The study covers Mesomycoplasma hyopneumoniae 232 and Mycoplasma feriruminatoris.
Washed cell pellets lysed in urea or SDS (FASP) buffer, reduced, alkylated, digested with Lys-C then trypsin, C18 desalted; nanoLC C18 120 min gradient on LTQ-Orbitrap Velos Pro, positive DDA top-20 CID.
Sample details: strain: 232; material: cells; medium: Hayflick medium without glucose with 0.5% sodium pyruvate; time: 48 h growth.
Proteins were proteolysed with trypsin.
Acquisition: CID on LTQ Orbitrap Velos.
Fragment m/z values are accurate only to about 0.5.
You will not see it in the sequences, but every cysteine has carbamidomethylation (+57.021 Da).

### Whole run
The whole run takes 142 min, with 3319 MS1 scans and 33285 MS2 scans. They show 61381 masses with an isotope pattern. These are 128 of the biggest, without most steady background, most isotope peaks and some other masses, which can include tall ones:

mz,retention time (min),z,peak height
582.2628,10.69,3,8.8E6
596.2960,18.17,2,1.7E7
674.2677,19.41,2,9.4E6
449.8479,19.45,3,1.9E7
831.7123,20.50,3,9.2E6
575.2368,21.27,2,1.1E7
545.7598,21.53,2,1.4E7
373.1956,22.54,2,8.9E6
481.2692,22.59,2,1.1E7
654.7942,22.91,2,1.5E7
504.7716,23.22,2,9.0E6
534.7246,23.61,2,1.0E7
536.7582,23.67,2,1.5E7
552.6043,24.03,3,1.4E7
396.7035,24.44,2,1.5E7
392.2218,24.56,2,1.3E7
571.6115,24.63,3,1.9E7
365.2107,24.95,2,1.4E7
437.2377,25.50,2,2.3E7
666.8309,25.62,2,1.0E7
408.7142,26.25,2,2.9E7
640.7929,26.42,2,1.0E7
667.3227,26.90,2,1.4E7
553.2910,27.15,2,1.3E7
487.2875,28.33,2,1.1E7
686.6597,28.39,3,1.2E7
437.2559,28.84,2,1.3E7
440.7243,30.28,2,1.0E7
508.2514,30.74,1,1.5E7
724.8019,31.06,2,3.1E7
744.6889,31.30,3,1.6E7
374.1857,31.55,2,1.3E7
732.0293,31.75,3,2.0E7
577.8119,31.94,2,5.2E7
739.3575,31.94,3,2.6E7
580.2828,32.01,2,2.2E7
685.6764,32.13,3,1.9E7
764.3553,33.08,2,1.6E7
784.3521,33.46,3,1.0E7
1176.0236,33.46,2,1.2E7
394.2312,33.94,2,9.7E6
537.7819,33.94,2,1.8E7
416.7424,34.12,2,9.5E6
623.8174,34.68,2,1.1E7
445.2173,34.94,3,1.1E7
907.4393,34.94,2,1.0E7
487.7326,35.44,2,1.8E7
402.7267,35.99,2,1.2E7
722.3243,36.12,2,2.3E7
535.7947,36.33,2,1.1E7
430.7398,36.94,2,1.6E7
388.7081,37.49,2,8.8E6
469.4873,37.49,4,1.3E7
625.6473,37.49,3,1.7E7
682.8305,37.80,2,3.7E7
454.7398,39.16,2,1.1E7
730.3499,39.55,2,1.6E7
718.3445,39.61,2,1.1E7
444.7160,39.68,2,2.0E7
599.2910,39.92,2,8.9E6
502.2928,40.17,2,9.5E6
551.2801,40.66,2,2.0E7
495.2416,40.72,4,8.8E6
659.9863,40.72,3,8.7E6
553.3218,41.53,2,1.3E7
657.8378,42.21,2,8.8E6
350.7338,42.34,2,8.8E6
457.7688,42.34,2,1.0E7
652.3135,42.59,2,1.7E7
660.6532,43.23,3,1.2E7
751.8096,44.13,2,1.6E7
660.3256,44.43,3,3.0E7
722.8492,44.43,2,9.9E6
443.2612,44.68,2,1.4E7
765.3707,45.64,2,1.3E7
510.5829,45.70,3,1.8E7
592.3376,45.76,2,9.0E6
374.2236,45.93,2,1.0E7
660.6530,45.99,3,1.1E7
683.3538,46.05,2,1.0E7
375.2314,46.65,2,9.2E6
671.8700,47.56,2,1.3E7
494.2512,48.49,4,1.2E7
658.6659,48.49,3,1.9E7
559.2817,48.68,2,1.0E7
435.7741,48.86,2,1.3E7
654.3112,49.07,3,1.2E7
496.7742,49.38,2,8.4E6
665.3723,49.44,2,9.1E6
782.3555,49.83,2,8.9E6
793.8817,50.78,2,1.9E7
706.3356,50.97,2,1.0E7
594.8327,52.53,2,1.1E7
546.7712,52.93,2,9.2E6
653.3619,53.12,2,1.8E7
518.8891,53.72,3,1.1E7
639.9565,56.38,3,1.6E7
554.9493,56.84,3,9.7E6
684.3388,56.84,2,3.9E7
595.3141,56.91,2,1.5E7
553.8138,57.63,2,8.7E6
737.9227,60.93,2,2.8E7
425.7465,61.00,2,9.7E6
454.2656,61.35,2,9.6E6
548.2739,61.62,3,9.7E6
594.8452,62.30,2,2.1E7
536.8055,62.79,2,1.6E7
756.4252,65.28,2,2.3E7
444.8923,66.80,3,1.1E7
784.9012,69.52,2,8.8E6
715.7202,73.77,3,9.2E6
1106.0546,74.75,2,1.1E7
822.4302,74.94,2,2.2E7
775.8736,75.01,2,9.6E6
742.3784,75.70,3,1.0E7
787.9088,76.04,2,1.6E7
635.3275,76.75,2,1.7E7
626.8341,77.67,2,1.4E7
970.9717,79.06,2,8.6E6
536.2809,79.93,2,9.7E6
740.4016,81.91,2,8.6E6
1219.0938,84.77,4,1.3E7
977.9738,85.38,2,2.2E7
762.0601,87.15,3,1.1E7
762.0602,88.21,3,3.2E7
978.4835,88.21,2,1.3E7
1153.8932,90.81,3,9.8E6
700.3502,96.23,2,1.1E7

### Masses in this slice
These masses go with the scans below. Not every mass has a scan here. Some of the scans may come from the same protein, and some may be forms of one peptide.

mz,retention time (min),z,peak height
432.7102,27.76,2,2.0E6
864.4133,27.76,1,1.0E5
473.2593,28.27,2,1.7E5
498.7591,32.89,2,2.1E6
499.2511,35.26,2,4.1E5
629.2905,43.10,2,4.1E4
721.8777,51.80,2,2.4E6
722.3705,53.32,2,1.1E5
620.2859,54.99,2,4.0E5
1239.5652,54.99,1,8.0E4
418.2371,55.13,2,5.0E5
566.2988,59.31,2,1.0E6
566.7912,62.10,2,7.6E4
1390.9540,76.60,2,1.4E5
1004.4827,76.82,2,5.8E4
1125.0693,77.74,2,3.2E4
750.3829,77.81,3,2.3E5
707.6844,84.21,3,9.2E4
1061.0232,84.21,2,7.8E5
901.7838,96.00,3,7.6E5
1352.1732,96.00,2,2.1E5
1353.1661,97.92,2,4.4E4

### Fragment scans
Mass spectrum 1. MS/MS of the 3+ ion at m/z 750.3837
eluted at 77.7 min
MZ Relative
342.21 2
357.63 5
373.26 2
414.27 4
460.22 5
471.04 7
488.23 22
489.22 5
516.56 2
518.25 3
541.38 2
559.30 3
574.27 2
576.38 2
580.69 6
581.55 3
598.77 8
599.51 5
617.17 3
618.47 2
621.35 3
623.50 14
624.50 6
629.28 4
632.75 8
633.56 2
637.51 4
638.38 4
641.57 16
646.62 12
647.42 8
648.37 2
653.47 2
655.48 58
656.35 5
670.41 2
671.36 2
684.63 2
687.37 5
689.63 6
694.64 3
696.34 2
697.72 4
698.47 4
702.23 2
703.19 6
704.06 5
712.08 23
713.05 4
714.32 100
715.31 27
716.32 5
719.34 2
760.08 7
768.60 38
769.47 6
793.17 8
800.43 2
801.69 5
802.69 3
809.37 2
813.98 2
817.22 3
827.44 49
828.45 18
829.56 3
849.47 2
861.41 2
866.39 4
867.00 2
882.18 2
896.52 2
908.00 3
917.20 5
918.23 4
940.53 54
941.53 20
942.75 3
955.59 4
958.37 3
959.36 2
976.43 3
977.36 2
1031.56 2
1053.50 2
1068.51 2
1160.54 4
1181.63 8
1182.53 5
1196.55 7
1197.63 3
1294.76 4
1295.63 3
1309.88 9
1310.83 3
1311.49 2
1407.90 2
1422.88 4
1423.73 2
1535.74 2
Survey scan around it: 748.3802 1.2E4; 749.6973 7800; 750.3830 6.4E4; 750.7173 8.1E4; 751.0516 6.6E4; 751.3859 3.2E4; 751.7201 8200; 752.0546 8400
Ion assignments:
373.26: y3 +PEK
488.23: y4 +D
714.32: y6 +PE
827.44: y7 +L
414.27: y7^2+
940.53: y8 +I
813.98: y14^2+
460.22: b4
623.50: b5 +Y
1196.55: b10
598.77: b10^2+
655.48: b11^2+ +I
1422.88: b12 +I
712.08: b12^2+
1535.74: b13 +L
768.60: b13^2+
696.34: y6-H2O
646.62: b11-H2O^2+
489.22: y4 isotope
624.50: b5 isotope
715.31: y6 isotope
828.45: y7 isotope
941.53: y8 isotope
1197.63: b10 isotope
1423.73: b12 isotope
Best match: KLFAYQSDENIILPEDPEK 98%

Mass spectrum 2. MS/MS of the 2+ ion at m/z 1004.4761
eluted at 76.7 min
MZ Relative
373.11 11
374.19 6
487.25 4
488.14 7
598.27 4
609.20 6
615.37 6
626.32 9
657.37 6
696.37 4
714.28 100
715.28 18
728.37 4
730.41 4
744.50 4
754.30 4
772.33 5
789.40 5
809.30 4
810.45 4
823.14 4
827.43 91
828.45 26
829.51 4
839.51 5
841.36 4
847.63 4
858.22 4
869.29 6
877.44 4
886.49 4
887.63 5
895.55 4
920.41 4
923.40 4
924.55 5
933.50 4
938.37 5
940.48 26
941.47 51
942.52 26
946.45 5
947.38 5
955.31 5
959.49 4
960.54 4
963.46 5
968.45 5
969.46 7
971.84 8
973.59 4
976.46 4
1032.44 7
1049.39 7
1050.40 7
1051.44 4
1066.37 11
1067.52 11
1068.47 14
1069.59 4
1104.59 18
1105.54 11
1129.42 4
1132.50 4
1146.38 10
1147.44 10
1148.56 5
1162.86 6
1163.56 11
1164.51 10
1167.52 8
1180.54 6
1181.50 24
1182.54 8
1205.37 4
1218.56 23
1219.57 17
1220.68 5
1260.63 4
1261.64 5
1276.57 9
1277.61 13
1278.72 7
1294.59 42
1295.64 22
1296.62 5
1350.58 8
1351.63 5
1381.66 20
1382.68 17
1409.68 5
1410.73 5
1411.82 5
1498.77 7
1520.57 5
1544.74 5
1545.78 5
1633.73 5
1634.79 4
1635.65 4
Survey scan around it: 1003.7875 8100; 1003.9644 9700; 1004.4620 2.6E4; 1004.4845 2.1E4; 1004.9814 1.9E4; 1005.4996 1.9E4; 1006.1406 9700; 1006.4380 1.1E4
Against scan 1, the neutral mass is about 241.19 Da lighter. The peaks in common include that scan's y3, y4, y6, y7 and y8. Shifted by that mass: that scan's b10 to 955.31 (b8 here), b12 to 1181.50 (b10 here), b13 to 1294.59 (b11 here).
Ion assignments:
373.11: y3 +PEK
488.14: y4 +D
714.28: y6 +PE
827.43: y7 +L
940.48: y8 +I
1167.52: y10 +NI
1498.77: y13 +SDE
841.36: b7
955.31: b8 +N
1068.47: b9 +I
1181.50: b10 +I
1294.59: b11 +L
810.45: y7-NH3
923.40: y8-NH3
938.37: b8-NH3
1163.56: b10-H2O
1276.57: b11-H2O
1277.61: b11-NH3
715.28: y6 isotope
828.45: y7 isotope
1069.59: b9 isotope
1182.54: b10 isotope
1278.72: b11-NH3 isotope
1295.64: b11 isotope
Best match: FAYQSDENIILPEDPEK 99%

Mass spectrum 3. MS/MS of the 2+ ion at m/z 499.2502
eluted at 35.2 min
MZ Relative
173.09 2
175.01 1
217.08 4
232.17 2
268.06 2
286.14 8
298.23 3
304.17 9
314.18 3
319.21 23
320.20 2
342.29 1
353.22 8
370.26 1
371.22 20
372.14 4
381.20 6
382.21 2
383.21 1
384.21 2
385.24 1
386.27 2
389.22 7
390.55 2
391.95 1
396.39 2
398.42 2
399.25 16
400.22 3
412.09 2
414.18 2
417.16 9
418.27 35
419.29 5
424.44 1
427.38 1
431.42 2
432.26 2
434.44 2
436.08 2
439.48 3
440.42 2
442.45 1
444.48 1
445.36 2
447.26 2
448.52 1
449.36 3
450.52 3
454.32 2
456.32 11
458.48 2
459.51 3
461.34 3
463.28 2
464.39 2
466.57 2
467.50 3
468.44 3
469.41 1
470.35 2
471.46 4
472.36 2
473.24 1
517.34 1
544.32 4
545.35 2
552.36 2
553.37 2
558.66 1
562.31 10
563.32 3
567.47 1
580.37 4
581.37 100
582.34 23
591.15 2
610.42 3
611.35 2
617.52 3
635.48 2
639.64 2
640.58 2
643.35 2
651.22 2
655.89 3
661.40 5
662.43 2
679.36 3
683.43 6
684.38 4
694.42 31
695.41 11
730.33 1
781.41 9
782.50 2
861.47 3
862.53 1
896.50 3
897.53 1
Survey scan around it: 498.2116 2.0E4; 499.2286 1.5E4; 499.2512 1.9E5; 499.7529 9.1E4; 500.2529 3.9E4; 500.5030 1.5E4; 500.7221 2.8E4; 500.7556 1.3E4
Ion assignments:
319.21: y3 +SGR
418.27: y4 +V
581.37: y5 +Y
694.42: y6 +I
781.41: y7 +S
896.50: y8 +N[Deamidated]
217.08: b2 +TN[Deamidated]
304.17: b3 +S
417.16: b4 +I
580.37: b5 +Y
679.36: b6 +V
286.14: b3-H2O
399.25: b4-H2O
562.31: b5-H2O
661.40: b6-H2O
389.22: a4
419.29: y4 isotope
582.34: y5 isotope
695.41: y6 isotope
782.50: y7 isotope
897.53: y8 isotope
Best match: TN[Deamidated]SIYVSGR 98%

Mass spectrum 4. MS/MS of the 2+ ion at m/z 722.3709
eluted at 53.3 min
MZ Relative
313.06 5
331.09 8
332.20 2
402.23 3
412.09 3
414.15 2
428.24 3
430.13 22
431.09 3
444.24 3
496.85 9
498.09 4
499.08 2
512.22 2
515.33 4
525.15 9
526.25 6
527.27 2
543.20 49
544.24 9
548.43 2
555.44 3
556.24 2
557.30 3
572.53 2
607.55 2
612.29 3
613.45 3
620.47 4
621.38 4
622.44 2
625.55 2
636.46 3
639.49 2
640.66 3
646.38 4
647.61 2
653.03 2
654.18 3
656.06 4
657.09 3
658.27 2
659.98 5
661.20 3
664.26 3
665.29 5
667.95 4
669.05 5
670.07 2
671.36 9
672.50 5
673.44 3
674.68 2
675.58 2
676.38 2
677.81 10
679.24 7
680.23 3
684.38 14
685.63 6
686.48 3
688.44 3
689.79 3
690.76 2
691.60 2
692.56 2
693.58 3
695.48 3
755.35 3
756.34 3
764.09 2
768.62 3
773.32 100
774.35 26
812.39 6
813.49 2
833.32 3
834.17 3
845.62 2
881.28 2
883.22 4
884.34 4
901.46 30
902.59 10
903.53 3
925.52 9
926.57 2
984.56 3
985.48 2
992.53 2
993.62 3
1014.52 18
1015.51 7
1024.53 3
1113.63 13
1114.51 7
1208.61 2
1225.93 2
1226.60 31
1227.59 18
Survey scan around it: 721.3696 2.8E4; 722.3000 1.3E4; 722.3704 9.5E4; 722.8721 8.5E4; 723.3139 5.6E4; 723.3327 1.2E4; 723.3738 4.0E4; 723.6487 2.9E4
Ion assignments:
332.20: y3 +IQ[Deamidated]A
676.38: y6 +NTE
773.32: y7 +P
901.46: y8 +K
1014.52: y9 +L
1113.63: y10 +V
331.09: b3 +DSQ
430.13: b4 +V
543.20: b5 +L
671.36: b6 +K
677.81: b12^2+
755.35: y7-H2O
756.34: y7-NH3
313.06: b3-H2O
412.09: b4-H2O
525.15: b5-H2O
1208.61: b11-NH3
402.23: a4
515.33: a5
431.09: b4 isotope
672.50: b6 isotope
774.35: y7 isotope
902.59: y8 isotope
1015.51: y9 isotope
1114.51: y10 isotope
Best match: DSQVLKPNTEIQ[Deamidated]A 50%; alternatively DSQVLKPN[Deamidated]TEIQA 35%
Positional isomers that this scan does not fully resolve.

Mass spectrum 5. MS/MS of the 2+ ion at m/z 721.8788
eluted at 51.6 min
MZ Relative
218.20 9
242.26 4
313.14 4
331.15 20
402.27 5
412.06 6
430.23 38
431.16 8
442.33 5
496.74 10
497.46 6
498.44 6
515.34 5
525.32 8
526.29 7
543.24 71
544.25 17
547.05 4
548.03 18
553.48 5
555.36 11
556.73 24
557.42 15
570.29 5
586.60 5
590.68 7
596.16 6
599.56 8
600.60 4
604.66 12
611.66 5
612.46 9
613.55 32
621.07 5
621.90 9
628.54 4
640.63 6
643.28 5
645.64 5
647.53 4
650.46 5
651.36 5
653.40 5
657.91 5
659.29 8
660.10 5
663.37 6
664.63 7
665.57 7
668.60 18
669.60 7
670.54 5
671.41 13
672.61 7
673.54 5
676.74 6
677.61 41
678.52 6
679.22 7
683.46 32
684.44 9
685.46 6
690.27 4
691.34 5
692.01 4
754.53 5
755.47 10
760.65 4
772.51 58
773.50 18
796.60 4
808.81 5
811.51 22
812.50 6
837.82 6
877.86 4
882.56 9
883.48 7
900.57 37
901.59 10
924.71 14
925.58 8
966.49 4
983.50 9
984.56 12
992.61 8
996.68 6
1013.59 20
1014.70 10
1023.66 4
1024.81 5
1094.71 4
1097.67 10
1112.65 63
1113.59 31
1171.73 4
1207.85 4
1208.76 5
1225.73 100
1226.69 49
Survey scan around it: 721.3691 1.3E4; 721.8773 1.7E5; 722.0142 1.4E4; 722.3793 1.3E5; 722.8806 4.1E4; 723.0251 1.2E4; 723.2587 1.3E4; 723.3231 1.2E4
Ion assignments:
218.20: y2 +QA
772.51: y7
900.57: y8 +K
1013.59: y9 +L
1112.65: y10 +V
430.23: b4
543.24: b5 +L
671.41: b6 +K
882.56: b8 +PN
983.50: b9 +T
1225.73: b11 +EI
613.55: b11^2+
677.61: b12^2+ +Q
755.47: y7-NH3
525.32: b5-H2O
653.40: b6-H2O
966.49: b9-NH3
1208.76: b11-NH3
402.27: a4
515.34: a5
331.15: b3 or y3
548.03: y10-H2O^2+ or b10-H2O^2+
556.73: y10^2+ or b10^2+
431.16: b4 isotope
544.25: b5 isotope
773.50: y7 isotope
901.59: y8 isotope
1014.70: y9 isotope
1113.59: y10 isotope
1226.69: b11 isotope
Best match: DSQVLKPNTEIQA 99%

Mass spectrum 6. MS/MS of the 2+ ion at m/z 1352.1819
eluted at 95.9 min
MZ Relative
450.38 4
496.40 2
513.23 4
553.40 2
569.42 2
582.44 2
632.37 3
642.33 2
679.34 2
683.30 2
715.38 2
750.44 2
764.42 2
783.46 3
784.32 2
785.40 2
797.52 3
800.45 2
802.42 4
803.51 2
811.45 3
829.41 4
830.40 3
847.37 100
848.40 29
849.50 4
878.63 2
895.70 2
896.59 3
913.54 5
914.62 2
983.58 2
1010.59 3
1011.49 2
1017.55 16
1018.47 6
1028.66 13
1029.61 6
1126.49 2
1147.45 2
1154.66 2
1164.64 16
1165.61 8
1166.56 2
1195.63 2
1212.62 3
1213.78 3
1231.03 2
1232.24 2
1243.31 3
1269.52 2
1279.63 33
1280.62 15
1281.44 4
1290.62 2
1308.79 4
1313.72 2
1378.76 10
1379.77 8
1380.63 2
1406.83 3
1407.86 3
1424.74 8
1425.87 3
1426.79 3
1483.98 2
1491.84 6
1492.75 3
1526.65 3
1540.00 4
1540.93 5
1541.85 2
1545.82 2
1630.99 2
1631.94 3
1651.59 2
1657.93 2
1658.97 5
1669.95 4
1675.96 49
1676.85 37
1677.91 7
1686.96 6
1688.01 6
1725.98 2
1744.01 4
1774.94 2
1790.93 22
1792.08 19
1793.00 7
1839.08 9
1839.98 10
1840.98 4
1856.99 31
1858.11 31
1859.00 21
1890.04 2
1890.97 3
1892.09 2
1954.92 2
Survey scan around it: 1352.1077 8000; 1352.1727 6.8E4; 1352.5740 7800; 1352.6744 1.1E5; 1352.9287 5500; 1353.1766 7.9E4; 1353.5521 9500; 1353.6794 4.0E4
Ion assignments:
450.38: y4
679.34: y6 +ND
750.44: y7 +A
847.37: y8 +P
1017.55: y10 +GI
1164.64: y11 +F
1279.63: y12 +D
1378.76: y13 +V
1491.84: y14 +L
1675.96: y16 +PS
1790.93: y17 +D
1890.04: y18 +V
913.54: b9
1028.66: b10 +D
1212.62: b12 +PS
1424.74: b14 +LV
1540.00: b15 +D
1686.96: b16 +F
1744.01: b17 +G
1856.99: b18 +I
829.41: y8-H2O
1657.93: y16-H2O
797.52: b8-NH3
896.59: b9-NH3
1010.59: b10-H2O
1195.63: b12-NH3
1308.79: b13-NH3
1406.83: b14-H2O
1407.86: b14-NH3
1669.95: b16-NH3
1725.98: b17-H2O
1839.08: b18-H2O
848.40: y8 isotope
914.62: b9 isotope
1018.47: y10 isotope
1029.61: b10 isotope
1165.61: y11 isotope
1280.62: y12 isotope
1379.77: y13 isotope
1425.87: b14 isotope
1492.75: y14 isotope
1676.85: y16 isotope
1688.01: b16 isotope
1792.08: y17 isotope
1858.11: b18 isotope
1890.97: y18 isotope
Best match: IIGITDSNVDPSLVDFGIPANDDSTK 90%

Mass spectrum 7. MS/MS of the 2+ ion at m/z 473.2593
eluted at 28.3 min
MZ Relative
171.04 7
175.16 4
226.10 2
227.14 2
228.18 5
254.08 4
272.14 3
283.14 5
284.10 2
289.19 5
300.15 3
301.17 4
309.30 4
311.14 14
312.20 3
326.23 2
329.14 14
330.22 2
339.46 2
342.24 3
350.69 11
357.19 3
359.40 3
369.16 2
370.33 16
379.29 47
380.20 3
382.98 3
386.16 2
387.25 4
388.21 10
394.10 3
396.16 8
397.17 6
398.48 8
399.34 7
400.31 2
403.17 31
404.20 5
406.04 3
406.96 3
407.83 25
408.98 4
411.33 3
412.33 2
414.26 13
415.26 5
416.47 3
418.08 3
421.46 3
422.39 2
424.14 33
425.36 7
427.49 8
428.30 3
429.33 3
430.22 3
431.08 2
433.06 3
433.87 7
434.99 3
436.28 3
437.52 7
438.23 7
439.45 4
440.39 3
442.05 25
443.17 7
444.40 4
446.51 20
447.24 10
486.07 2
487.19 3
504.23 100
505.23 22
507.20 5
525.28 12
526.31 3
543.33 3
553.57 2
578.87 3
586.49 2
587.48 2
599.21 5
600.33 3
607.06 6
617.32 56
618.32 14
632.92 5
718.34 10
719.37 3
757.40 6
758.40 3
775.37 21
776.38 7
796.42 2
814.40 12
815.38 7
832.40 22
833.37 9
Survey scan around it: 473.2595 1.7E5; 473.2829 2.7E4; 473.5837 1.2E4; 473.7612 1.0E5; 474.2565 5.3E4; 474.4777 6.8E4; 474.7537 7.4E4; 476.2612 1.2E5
Ion assignments:
175.16: y1 +R
289.19: y2 +N
403.17: y3 +N
504.23: y4 +T
617.32: y5 +L
718.34: y6 +T
775.37: y7 +G
388.21: y7^2+
832.40: y8 +G
171.04: b2 +LG
228.18: b3 +G
329.14: b4 +T
543.33: b6 +LT
272.14: y2-NH3
386.16: y3-NH3
487.19: y4-NH3
350.69: y6-H2O^2+
757.40: y7-H2O
379.29: y7-H2O^2+
814.40: y8-H2O
407.83: y8-H2O^2+
311.14: b4-H2O
424.14: b5-H2O
525.28: b6-H2O
414.26: a5
404.20: y3 isotope
505.23: y4 isotope
526.31: b6-H2O isotope
618.32: y5 isotope
719.37: y6 isotope
776.38: y7 isotope
833.37: y8 isotope
Best match: LGGTLTNNR 99%

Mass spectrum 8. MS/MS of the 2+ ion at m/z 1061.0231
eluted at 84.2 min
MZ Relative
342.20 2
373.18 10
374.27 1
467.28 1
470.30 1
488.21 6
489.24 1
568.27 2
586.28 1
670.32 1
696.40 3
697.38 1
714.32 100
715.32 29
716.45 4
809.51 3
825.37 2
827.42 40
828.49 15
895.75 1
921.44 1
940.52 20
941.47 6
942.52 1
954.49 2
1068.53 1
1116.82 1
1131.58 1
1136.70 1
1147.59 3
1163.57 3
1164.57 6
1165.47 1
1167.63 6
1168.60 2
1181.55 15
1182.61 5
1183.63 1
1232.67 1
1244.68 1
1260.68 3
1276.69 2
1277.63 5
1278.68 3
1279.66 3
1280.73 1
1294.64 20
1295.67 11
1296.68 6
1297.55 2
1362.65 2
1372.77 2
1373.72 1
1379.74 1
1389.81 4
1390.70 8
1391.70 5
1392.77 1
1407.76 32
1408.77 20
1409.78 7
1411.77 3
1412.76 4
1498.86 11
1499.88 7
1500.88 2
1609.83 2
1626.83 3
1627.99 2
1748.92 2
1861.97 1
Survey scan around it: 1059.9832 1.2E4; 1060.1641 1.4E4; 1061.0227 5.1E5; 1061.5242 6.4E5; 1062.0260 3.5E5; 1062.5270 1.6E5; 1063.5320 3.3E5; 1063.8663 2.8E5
Relative to scan 2, the neutral mass is about 113.09 Da heavier. The peaks in common include scan 2's y3, y4, y6, y7, y8, y10 and y13. Shifted by that mass: that scan's b9 to 1181.55 (b10 here), b10 to 1294.64 (b11 here), b11 to 1407.76 (b12 here).
Ion assignments:
373.18: y3 +PEK
488.21: y4 +D
714.32: y6 +PE
827.42: y7 +L
940.52: y8 +I
1167.63: y10 +NI
1411.77: y12 +DE
1498.86: y13 +S
1626.83: y14 +Q
825.37: b7
1181.55: b10 +ENI
1294.64: b11 +I
1407.76: b12 +L
696.40: y6-H2O
809.51: y7-H2O
1163.57: b10-H2O
1164.57: b10-NH3
1276.69: b11-H2O
1277.63: b11-NH3
1389.81: b12-H2O
1390.70: b12-NH3
374.27: y3 isotope
489.24: y4 isotope
715.32: y6 isotope
828.49: y7 isotope
941.47: y8 isotope
1165.47: b10-NH3 isotope
1168.60: y10 isotope
1182.61: b10 isotope
1295.67: b11 isotope
1391.70: b12-NH3 isotope
1408.77: b12 isotope
1499.88: y13 isotope
1627.99: y14 isotope
Best match: LFAYQSDENIILPEDPEK 99%

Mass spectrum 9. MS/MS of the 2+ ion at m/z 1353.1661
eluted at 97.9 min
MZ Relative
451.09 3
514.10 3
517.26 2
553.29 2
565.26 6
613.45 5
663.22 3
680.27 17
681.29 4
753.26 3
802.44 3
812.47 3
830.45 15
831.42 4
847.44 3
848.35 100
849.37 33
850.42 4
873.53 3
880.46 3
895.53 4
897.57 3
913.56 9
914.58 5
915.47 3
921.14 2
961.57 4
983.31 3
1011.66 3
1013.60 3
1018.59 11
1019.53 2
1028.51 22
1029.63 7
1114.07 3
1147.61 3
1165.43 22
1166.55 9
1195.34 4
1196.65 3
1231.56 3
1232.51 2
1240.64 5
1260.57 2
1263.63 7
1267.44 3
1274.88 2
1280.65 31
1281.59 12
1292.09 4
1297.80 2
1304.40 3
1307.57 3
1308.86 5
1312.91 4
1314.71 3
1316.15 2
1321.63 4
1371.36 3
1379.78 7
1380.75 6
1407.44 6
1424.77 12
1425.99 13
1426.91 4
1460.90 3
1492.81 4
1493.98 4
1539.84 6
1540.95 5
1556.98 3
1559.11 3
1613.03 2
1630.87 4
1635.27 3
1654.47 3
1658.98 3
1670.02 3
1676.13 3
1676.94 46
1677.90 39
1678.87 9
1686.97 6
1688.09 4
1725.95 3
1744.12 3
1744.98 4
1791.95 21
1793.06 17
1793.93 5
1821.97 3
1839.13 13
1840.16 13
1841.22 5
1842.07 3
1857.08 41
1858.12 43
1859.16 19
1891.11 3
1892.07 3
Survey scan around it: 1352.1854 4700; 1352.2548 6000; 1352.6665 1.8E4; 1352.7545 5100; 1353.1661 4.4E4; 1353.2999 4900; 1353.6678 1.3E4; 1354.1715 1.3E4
Ion assignments:
565.26: y5
680.27: y6 +N[Deamidated]
848.35: y8 +PA
961.57: y9 +I
1018.59: y10 +G
1165.43: y11 +F
1280.65: y12 +D
1379.78: y13 +V
1492.81: y14 +L
1676.94: y16 +PS
1791.95: y17 +D
1891.11: y18 +V
613.45: b6
913.56: b9 +SNV
1028.51: b10 +D
1424.77: b14
1539.84: b15 +D
1686.97: b16 +F
1744.12: b17 +G
1857.08: b18 +I
663.22: y6-NH3
830.45: y8-H2O
1147.61: y11-H2O
1263.63: y12-NH3
895.53: b9-H2O
1011.66: b10-NH3
1308.86: b13-NH3
1670.02: b16-NH3
1725.95: b17-H2O
1839.13: b18-H2O
1297.80: a13
681.29: y6 isotope
849.37: y8 isotope
914.58: b9 isotope
1019.53: y10 isotope
1029.63: b10 isotope
1166.55: y11 isotope
1281.59: y12 isotope
1380.75: y13 isotope
1493.98: y14 isotope
1540.95: b15 isotope
1677.90: y16 isotope
1688.09: b16 isotope
1744.98: b17 isotope
1793.06: y17 isotope
1840.16: b18-H2O isotope
1858.12: b18 isotope
1892.07: y18 isotope
Best match: IIGITDSNVDPSLVDFGIPAN[Deamidated]DDSTK at M+1 90%

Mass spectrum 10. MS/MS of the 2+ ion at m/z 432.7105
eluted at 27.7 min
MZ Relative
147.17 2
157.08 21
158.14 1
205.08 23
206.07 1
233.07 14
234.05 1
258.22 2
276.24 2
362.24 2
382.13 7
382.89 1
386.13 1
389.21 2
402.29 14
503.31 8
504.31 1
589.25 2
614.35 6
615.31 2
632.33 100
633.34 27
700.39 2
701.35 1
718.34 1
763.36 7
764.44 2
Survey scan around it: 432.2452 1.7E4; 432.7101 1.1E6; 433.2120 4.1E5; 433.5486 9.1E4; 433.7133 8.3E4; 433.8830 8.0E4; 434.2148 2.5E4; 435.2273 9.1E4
Ion assignments:
147.17: y1 +K
503.31: y4 +NLE
632.33: y5 +E
763.36: y6 +M
382.13: y6^2+
233.07: b2 +TM
589.25: b5 +ENL
718.34: b6 +E
614.35: y5-H2O
205.08: a2
504.31: y4 isotope
633.34: y5 isotope
764.44: y6 isotope
Best match: TMENLEK 99%

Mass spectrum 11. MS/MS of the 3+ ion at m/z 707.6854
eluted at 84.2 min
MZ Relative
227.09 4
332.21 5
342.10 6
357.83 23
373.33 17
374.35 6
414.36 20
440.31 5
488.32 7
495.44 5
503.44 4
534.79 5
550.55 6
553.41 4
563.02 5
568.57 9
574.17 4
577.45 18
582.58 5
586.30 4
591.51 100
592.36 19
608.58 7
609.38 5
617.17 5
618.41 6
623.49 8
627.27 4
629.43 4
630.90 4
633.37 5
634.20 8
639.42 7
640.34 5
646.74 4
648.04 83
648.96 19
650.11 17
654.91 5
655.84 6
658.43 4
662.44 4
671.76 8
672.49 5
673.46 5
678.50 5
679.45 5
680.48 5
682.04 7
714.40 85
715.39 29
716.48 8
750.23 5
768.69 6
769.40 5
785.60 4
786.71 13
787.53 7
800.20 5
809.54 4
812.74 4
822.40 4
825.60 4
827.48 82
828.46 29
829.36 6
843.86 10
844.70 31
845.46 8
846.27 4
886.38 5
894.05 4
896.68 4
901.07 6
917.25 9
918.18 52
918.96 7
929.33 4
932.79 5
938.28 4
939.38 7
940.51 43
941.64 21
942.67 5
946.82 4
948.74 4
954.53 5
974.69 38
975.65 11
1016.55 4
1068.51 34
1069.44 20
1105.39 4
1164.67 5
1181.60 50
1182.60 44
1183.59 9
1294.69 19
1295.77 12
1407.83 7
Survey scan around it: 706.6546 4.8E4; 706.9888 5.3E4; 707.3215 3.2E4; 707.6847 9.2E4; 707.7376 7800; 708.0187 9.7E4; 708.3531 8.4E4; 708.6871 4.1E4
The same neutral mass as scan 8, at another charge and at about the same time. Shared peaks include that scan's b10, b11, b12, y3, y4, y6, y7 and y8.
Ion assignments:
373.33: y3 +PEK
488.32: y4 +D
714.40: y6 +PE
357.83: y6^2+
827.48: y7 +L
414.36: y7^2+
940.51: y8 +I
332.21: b3 +LFA
495.44: b4 +Y
623.49: b5 +Q
954.53: b8 +SDE
1068.51: b9 +N
534.79: b9^2+
1181.60: b10 +I
591.51: b10^2+
1294.69: b11 +I
648.04: b11^2+
1407.83: b12 +L
374.35: y3 isotope
715.39: y6 isotope
828.46: y7 isotope
941.64: y8 isotope
1069.44: b9 isotope
1182.60: b10 isotope
1295.77: b11 isotope
Best match: LFAYQSDENIILPEDPEK 99%

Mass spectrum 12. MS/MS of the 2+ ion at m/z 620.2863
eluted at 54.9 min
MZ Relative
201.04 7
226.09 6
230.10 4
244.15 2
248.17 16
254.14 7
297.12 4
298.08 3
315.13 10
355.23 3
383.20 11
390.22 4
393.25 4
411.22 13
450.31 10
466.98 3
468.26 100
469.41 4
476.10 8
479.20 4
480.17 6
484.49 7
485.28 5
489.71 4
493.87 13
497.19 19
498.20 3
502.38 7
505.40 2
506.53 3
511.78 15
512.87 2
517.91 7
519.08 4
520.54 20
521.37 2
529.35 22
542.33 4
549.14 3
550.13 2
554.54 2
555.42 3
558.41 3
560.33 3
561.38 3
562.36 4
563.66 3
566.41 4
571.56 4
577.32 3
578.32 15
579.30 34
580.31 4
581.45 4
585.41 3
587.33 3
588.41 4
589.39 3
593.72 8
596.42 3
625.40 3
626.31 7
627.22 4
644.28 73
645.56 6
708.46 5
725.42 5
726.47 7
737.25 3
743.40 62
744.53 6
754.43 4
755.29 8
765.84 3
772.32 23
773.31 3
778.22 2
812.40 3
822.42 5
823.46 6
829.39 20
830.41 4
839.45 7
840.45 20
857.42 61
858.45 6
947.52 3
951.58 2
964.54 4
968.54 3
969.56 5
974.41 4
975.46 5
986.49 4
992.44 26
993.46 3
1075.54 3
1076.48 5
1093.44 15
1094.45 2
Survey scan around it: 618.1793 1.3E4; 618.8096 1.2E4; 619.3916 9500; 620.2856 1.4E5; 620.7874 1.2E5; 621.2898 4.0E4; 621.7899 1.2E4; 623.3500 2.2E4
Ion assignments:
248.17: y2 +TK
411.22: y3 +Y
468.26: y4 +G
743.40: y6 +FQ
857.42: y7 +N
986.49: y8 +E
493.87: y8^2+
529.35: y9^2+ +A
254.14: b3 +[Gln->pyro-Glu]-QAA
383.20: b4 +E
497.19: b5 +N
644.28: b6 +F
772.32: b7 +Q
829.39: b8 +G
992.44: b9 +Y
1093.44: b10 +T
393.25: y3-H2O
450.31: y4-H2O
578.32: y5-H2O
579.30: y5-NH3
725.42: y6-H2O
839.45: y7-H2O
840.45: y7-NH3
968.54: y8-H2O
479.20: b5-H2O
480.17: b5-NH3
626.31: b6-H2O
755.29: b7-NH3
812.40: b8-NH3
974.41: b9-H2O
975.46: b9-NH3
1075.54: b10-H2O
1076.48: b10-NH3
226.09: a3
355.23: a4
469.41: y4 isotope
498.20: b5 isotope
580.31: y5-NH3 isotope
744.53: y6 isotope
773.31: b7 isotope
830.41: b8 isotope
858.45: y7 isotope
993.46: b9 isotope
1094.45: b10 isotope
Best match: [Gln->pyro-Glu]-QAAENFQGYTK 99%

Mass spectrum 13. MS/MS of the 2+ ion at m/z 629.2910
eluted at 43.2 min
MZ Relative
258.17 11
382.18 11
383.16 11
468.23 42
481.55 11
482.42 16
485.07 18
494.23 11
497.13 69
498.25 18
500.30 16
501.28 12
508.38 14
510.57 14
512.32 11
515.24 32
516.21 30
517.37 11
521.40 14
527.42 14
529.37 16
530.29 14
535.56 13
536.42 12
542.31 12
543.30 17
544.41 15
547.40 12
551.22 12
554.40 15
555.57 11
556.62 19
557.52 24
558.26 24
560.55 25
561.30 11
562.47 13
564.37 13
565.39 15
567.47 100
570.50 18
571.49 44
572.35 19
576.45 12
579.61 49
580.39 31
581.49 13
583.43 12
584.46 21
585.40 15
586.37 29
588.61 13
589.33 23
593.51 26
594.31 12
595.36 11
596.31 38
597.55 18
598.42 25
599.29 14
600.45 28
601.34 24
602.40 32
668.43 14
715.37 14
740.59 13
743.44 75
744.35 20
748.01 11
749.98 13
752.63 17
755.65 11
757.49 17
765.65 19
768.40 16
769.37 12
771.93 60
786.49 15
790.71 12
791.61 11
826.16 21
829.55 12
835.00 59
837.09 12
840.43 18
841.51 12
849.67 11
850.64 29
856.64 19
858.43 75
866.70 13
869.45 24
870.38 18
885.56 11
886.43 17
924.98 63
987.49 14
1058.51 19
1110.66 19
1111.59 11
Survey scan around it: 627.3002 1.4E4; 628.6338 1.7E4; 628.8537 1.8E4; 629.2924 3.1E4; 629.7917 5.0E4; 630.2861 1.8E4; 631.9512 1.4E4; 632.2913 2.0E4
Relative to scan 12, this peptide measures about 18.01 Da heavier. Shared peaks include scan 12's y4 and y6. Shifted by that mass: that scan's b5 to 515.24.
Ion assignments:
468.23: y4
596.31: y5 +Q
743.44: y6 +F
858.43: y7 +N[Deamidated]
987.49: y8 +E
1058.51: y9 +A
565.39: y10^2+ +A
515.24: b5
840.43: y7-H2O
382.18: b4-H2O
744.35: y6 isotope
841.51: y7-H2O isotope
Best match: QAAEN[Deamidated]FQGYTK 99%

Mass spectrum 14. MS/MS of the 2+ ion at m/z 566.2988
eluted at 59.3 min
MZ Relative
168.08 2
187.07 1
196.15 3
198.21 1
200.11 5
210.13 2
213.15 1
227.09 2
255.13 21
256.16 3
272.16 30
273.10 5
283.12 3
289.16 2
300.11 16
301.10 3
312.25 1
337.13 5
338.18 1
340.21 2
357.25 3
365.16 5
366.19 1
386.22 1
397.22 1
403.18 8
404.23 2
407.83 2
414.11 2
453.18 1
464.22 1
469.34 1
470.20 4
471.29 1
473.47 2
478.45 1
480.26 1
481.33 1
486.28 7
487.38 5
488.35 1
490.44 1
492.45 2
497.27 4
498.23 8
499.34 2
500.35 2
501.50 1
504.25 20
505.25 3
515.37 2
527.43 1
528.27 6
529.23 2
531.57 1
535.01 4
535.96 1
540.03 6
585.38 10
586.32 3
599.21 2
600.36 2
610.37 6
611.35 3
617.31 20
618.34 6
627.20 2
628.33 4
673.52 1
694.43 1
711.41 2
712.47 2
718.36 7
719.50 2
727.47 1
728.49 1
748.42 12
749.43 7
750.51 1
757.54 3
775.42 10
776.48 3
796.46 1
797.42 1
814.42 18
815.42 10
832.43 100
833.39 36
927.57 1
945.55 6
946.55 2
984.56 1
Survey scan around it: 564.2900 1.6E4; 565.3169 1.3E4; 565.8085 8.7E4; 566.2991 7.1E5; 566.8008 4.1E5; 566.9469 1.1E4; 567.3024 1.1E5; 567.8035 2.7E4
Against scan 7, the neutral mass is about 186.08 Da heavier. Recurring here: scan 7's y3, y4, y5, y6, y7 and y8. Moved by the same mass: that scan's b2 to 357.25 (b3 here), b3 to 414.11 (b4 here).
Ion assignments:
403.18: y3 +NNR
504.25: y4 +T
617.31: y5 +L
718.36: y6 +T
775.42: y7 +G
832.43: y8 +G
945.55: y9 +L
300.11: b2 +WL
357.25: b3 +G
414.11: b4 +G
628.33: b6 +TL
486.28: y4-H2O
814.42: y8-H2O
497.27: b5-H2O
610.37: b6-H2O
272.16: a2
404.23: y3 isotope
505.25: y4 isotope
611.35: b6-H2O isotope
618.34: y5 isotope
719.50: y6 isotope
776.48: y7 isotope
833.39: y8 isotope
946.55: y9 isotope
Best match: WLGGTLTNNR 99%

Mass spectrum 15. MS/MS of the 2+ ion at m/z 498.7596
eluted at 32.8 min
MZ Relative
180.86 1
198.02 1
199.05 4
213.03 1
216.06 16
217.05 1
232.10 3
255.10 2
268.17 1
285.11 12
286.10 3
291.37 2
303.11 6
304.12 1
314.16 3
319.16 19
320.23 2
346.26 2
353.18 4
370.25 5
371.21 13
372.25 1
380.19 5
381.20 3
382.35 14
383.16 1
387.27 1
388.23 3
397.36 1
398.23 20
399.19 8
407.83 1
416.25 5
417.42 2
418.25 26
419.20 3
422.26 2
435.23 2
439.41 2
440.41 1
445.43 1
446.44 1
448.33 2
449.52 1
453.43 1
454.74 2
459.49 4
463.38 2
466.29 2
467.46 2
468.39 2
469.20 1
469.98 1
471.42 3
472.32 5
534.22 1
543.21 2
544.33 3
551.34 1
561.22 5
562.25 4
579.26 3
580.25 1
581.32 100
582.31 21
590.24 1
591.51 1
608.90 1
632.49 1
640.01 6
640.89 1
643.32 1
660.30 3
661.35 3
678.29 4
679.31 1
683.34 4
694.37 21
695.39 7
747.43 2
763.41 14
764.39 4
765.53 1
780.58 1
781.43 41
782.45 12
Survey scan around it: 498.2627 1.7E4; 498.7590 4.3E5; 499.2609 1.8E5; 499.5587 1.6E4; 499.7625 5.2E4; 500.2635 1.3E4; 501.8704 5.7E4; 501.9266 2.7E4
Compared with scan 3, the neutral mass is about 0.98 Da lighter. Shared peaks include scan 3's y3, y4, y5, y6 and y7.
Ion assignments:
232.10: y2 +GR
319.16: y3 +S
418.25: y4 +V
581.32: y5 +Y
694.37: y6 +I
781.43: y7 +S
216.06: b2 +TN
303.11: b3 +S
416.25: b4 +I
579.26: b5 +Y
678.29: b6 +V
763.41: y7-H2O
382.35: y7-H2O^2+
199.05: b2-NH3
285.11: b3-H2O
398.23: b4-H2O
561.22: b5-H2O
660.30: b6-H2O
661.35: b6-NH3
388.23: a4
417.42: b4 isotope
419.20: y4 isotope
580.25: b5 isotope
582.31: y5 isotope
679.31: b6 isotope
695.39: y6 isotope
782.45: y7 isotope
Best match: TNSIYVSGR 99%

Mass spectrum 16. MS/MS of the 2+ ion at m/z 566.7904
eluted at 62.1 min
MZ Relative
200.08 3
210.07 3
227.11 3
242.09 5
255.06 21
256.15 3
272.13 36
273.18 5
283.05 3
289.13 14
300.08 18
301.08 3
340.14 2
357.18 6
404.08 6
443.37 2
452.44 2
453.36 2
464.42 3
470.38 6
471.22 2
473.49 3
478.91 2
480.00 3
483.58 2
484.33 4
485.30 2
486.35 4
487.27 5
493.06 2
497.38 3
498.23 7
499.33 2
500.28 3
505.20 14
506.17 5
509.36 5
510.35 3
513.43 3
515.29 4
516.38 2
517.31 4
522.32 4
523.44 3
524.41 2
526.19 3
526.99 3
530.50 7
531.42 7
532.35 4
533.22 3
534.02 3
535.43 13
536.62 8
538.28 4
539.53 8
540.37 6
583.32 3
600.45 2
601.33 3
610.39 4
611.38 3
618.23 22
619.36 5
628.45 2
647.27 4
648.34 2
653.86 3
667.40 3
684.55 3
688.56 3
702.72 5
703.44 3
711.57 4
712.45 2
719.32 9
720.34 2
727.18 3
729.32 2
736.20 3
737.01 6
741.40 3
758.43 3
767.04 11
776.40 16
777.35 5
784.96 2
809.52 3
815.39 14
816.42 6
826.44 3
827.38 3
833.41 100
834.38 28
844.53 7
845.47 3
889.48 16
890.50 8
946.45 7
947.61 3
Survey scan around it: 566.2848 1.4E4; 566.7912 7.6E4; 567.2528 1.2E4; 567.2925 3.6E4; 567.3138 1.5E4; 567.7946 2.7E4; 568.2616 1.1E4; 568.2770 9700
Ion assignments:
289.13: y2 +NR
404.08: y3 +N[Deamidated]
505.20: y4 +T
618.23: y5 +L
719.32: y6 +T
776.40: y7 +G
833.41: y8 +G
946.45: y9 +L
300.08: b2 +WL
357.18: b3 +G
515.29: b5 +GT
729.32: b7 +LT
815.39: y8-H2O
827.38: b8-NH3
272.13: a2
506.17: y4 isotope
619.36: y5 isotope
720.34: y6 isotope
777.35: y7 isotope
834.38: y8 isotope
947.61: y9 isotope
Best match: WLGGTLTN[Deamidated]NR 99%

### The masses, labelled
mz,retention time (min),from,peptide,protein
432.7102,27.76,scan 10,TMENLEK,rpsB
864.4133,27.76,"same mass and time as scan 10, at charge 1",TMENLEK,rpsB
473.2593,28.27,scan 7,LGGTLTNNR,rpsB
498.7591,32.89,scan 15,TNSIYVSGR,rpsB
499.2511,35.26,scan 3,TN[Deamidated]SIYVSGR,rpsB
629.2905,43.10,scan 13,QAAEN[Deamidated]FQGYTK,rpsB
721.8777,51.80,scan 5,DSQVLKPNTEIQA,rpsB
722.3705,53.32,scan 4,DSQVLKPNTEIQ[Deamidated]A (site uncertain),rpsB
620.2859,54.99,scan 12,[Gln->pyro-Glu]-QAAENFQGYTK,rpsB
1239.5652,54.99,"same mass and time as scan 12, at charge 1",[Gln->pyro-Glu]-QAAENFQGYTK,rpsB
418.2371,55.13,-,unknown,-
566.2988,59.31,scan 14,WLGGTLTNNR,rpsB
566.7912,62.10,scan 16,WLGGTLTN[Deamidated]NR,rpsB
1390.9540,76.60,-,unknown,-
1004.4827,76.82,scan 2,FAYQSDENIILPEDPEK,rpsB
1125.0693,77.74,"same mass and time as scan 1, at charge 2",KLFAYQSDENIILPEDPEK,rpsB
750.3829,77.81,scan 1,KLFAYQSDENIILPEDPEK,rpsB
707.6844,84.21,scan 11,LFAYQSDENIILPEDPEK,rpsB
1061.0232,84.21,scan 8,LFAYQSDENIILPEDPEK,rpsB
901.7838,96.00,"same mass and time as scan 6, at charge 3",IIGITDSNVDPSLVDFGIPANDDSTK,rpsB
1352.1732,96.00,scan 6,IIGITDSNVDPSLVDFGIPANDDSTK,rpsB
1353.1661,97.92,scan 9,IIGITDSNVDPSLVDFGIPAN[Deamidated]DDSTK at M+1,rpsB

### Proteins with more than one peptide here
- Scans 1, 2, 3, 4, 5, 6, 7, 8, 9, 10, 11, 12, 13, 14, 15 and 16: 10 peptides of Small ribosomal subunit protein uS2 (rpsB, Q601Z3, Mesomycoplasma hyopneumoniae). These scans cover residues 120-138, 146-163, 218-243, 264-282 and 306-318 of its 318 residues.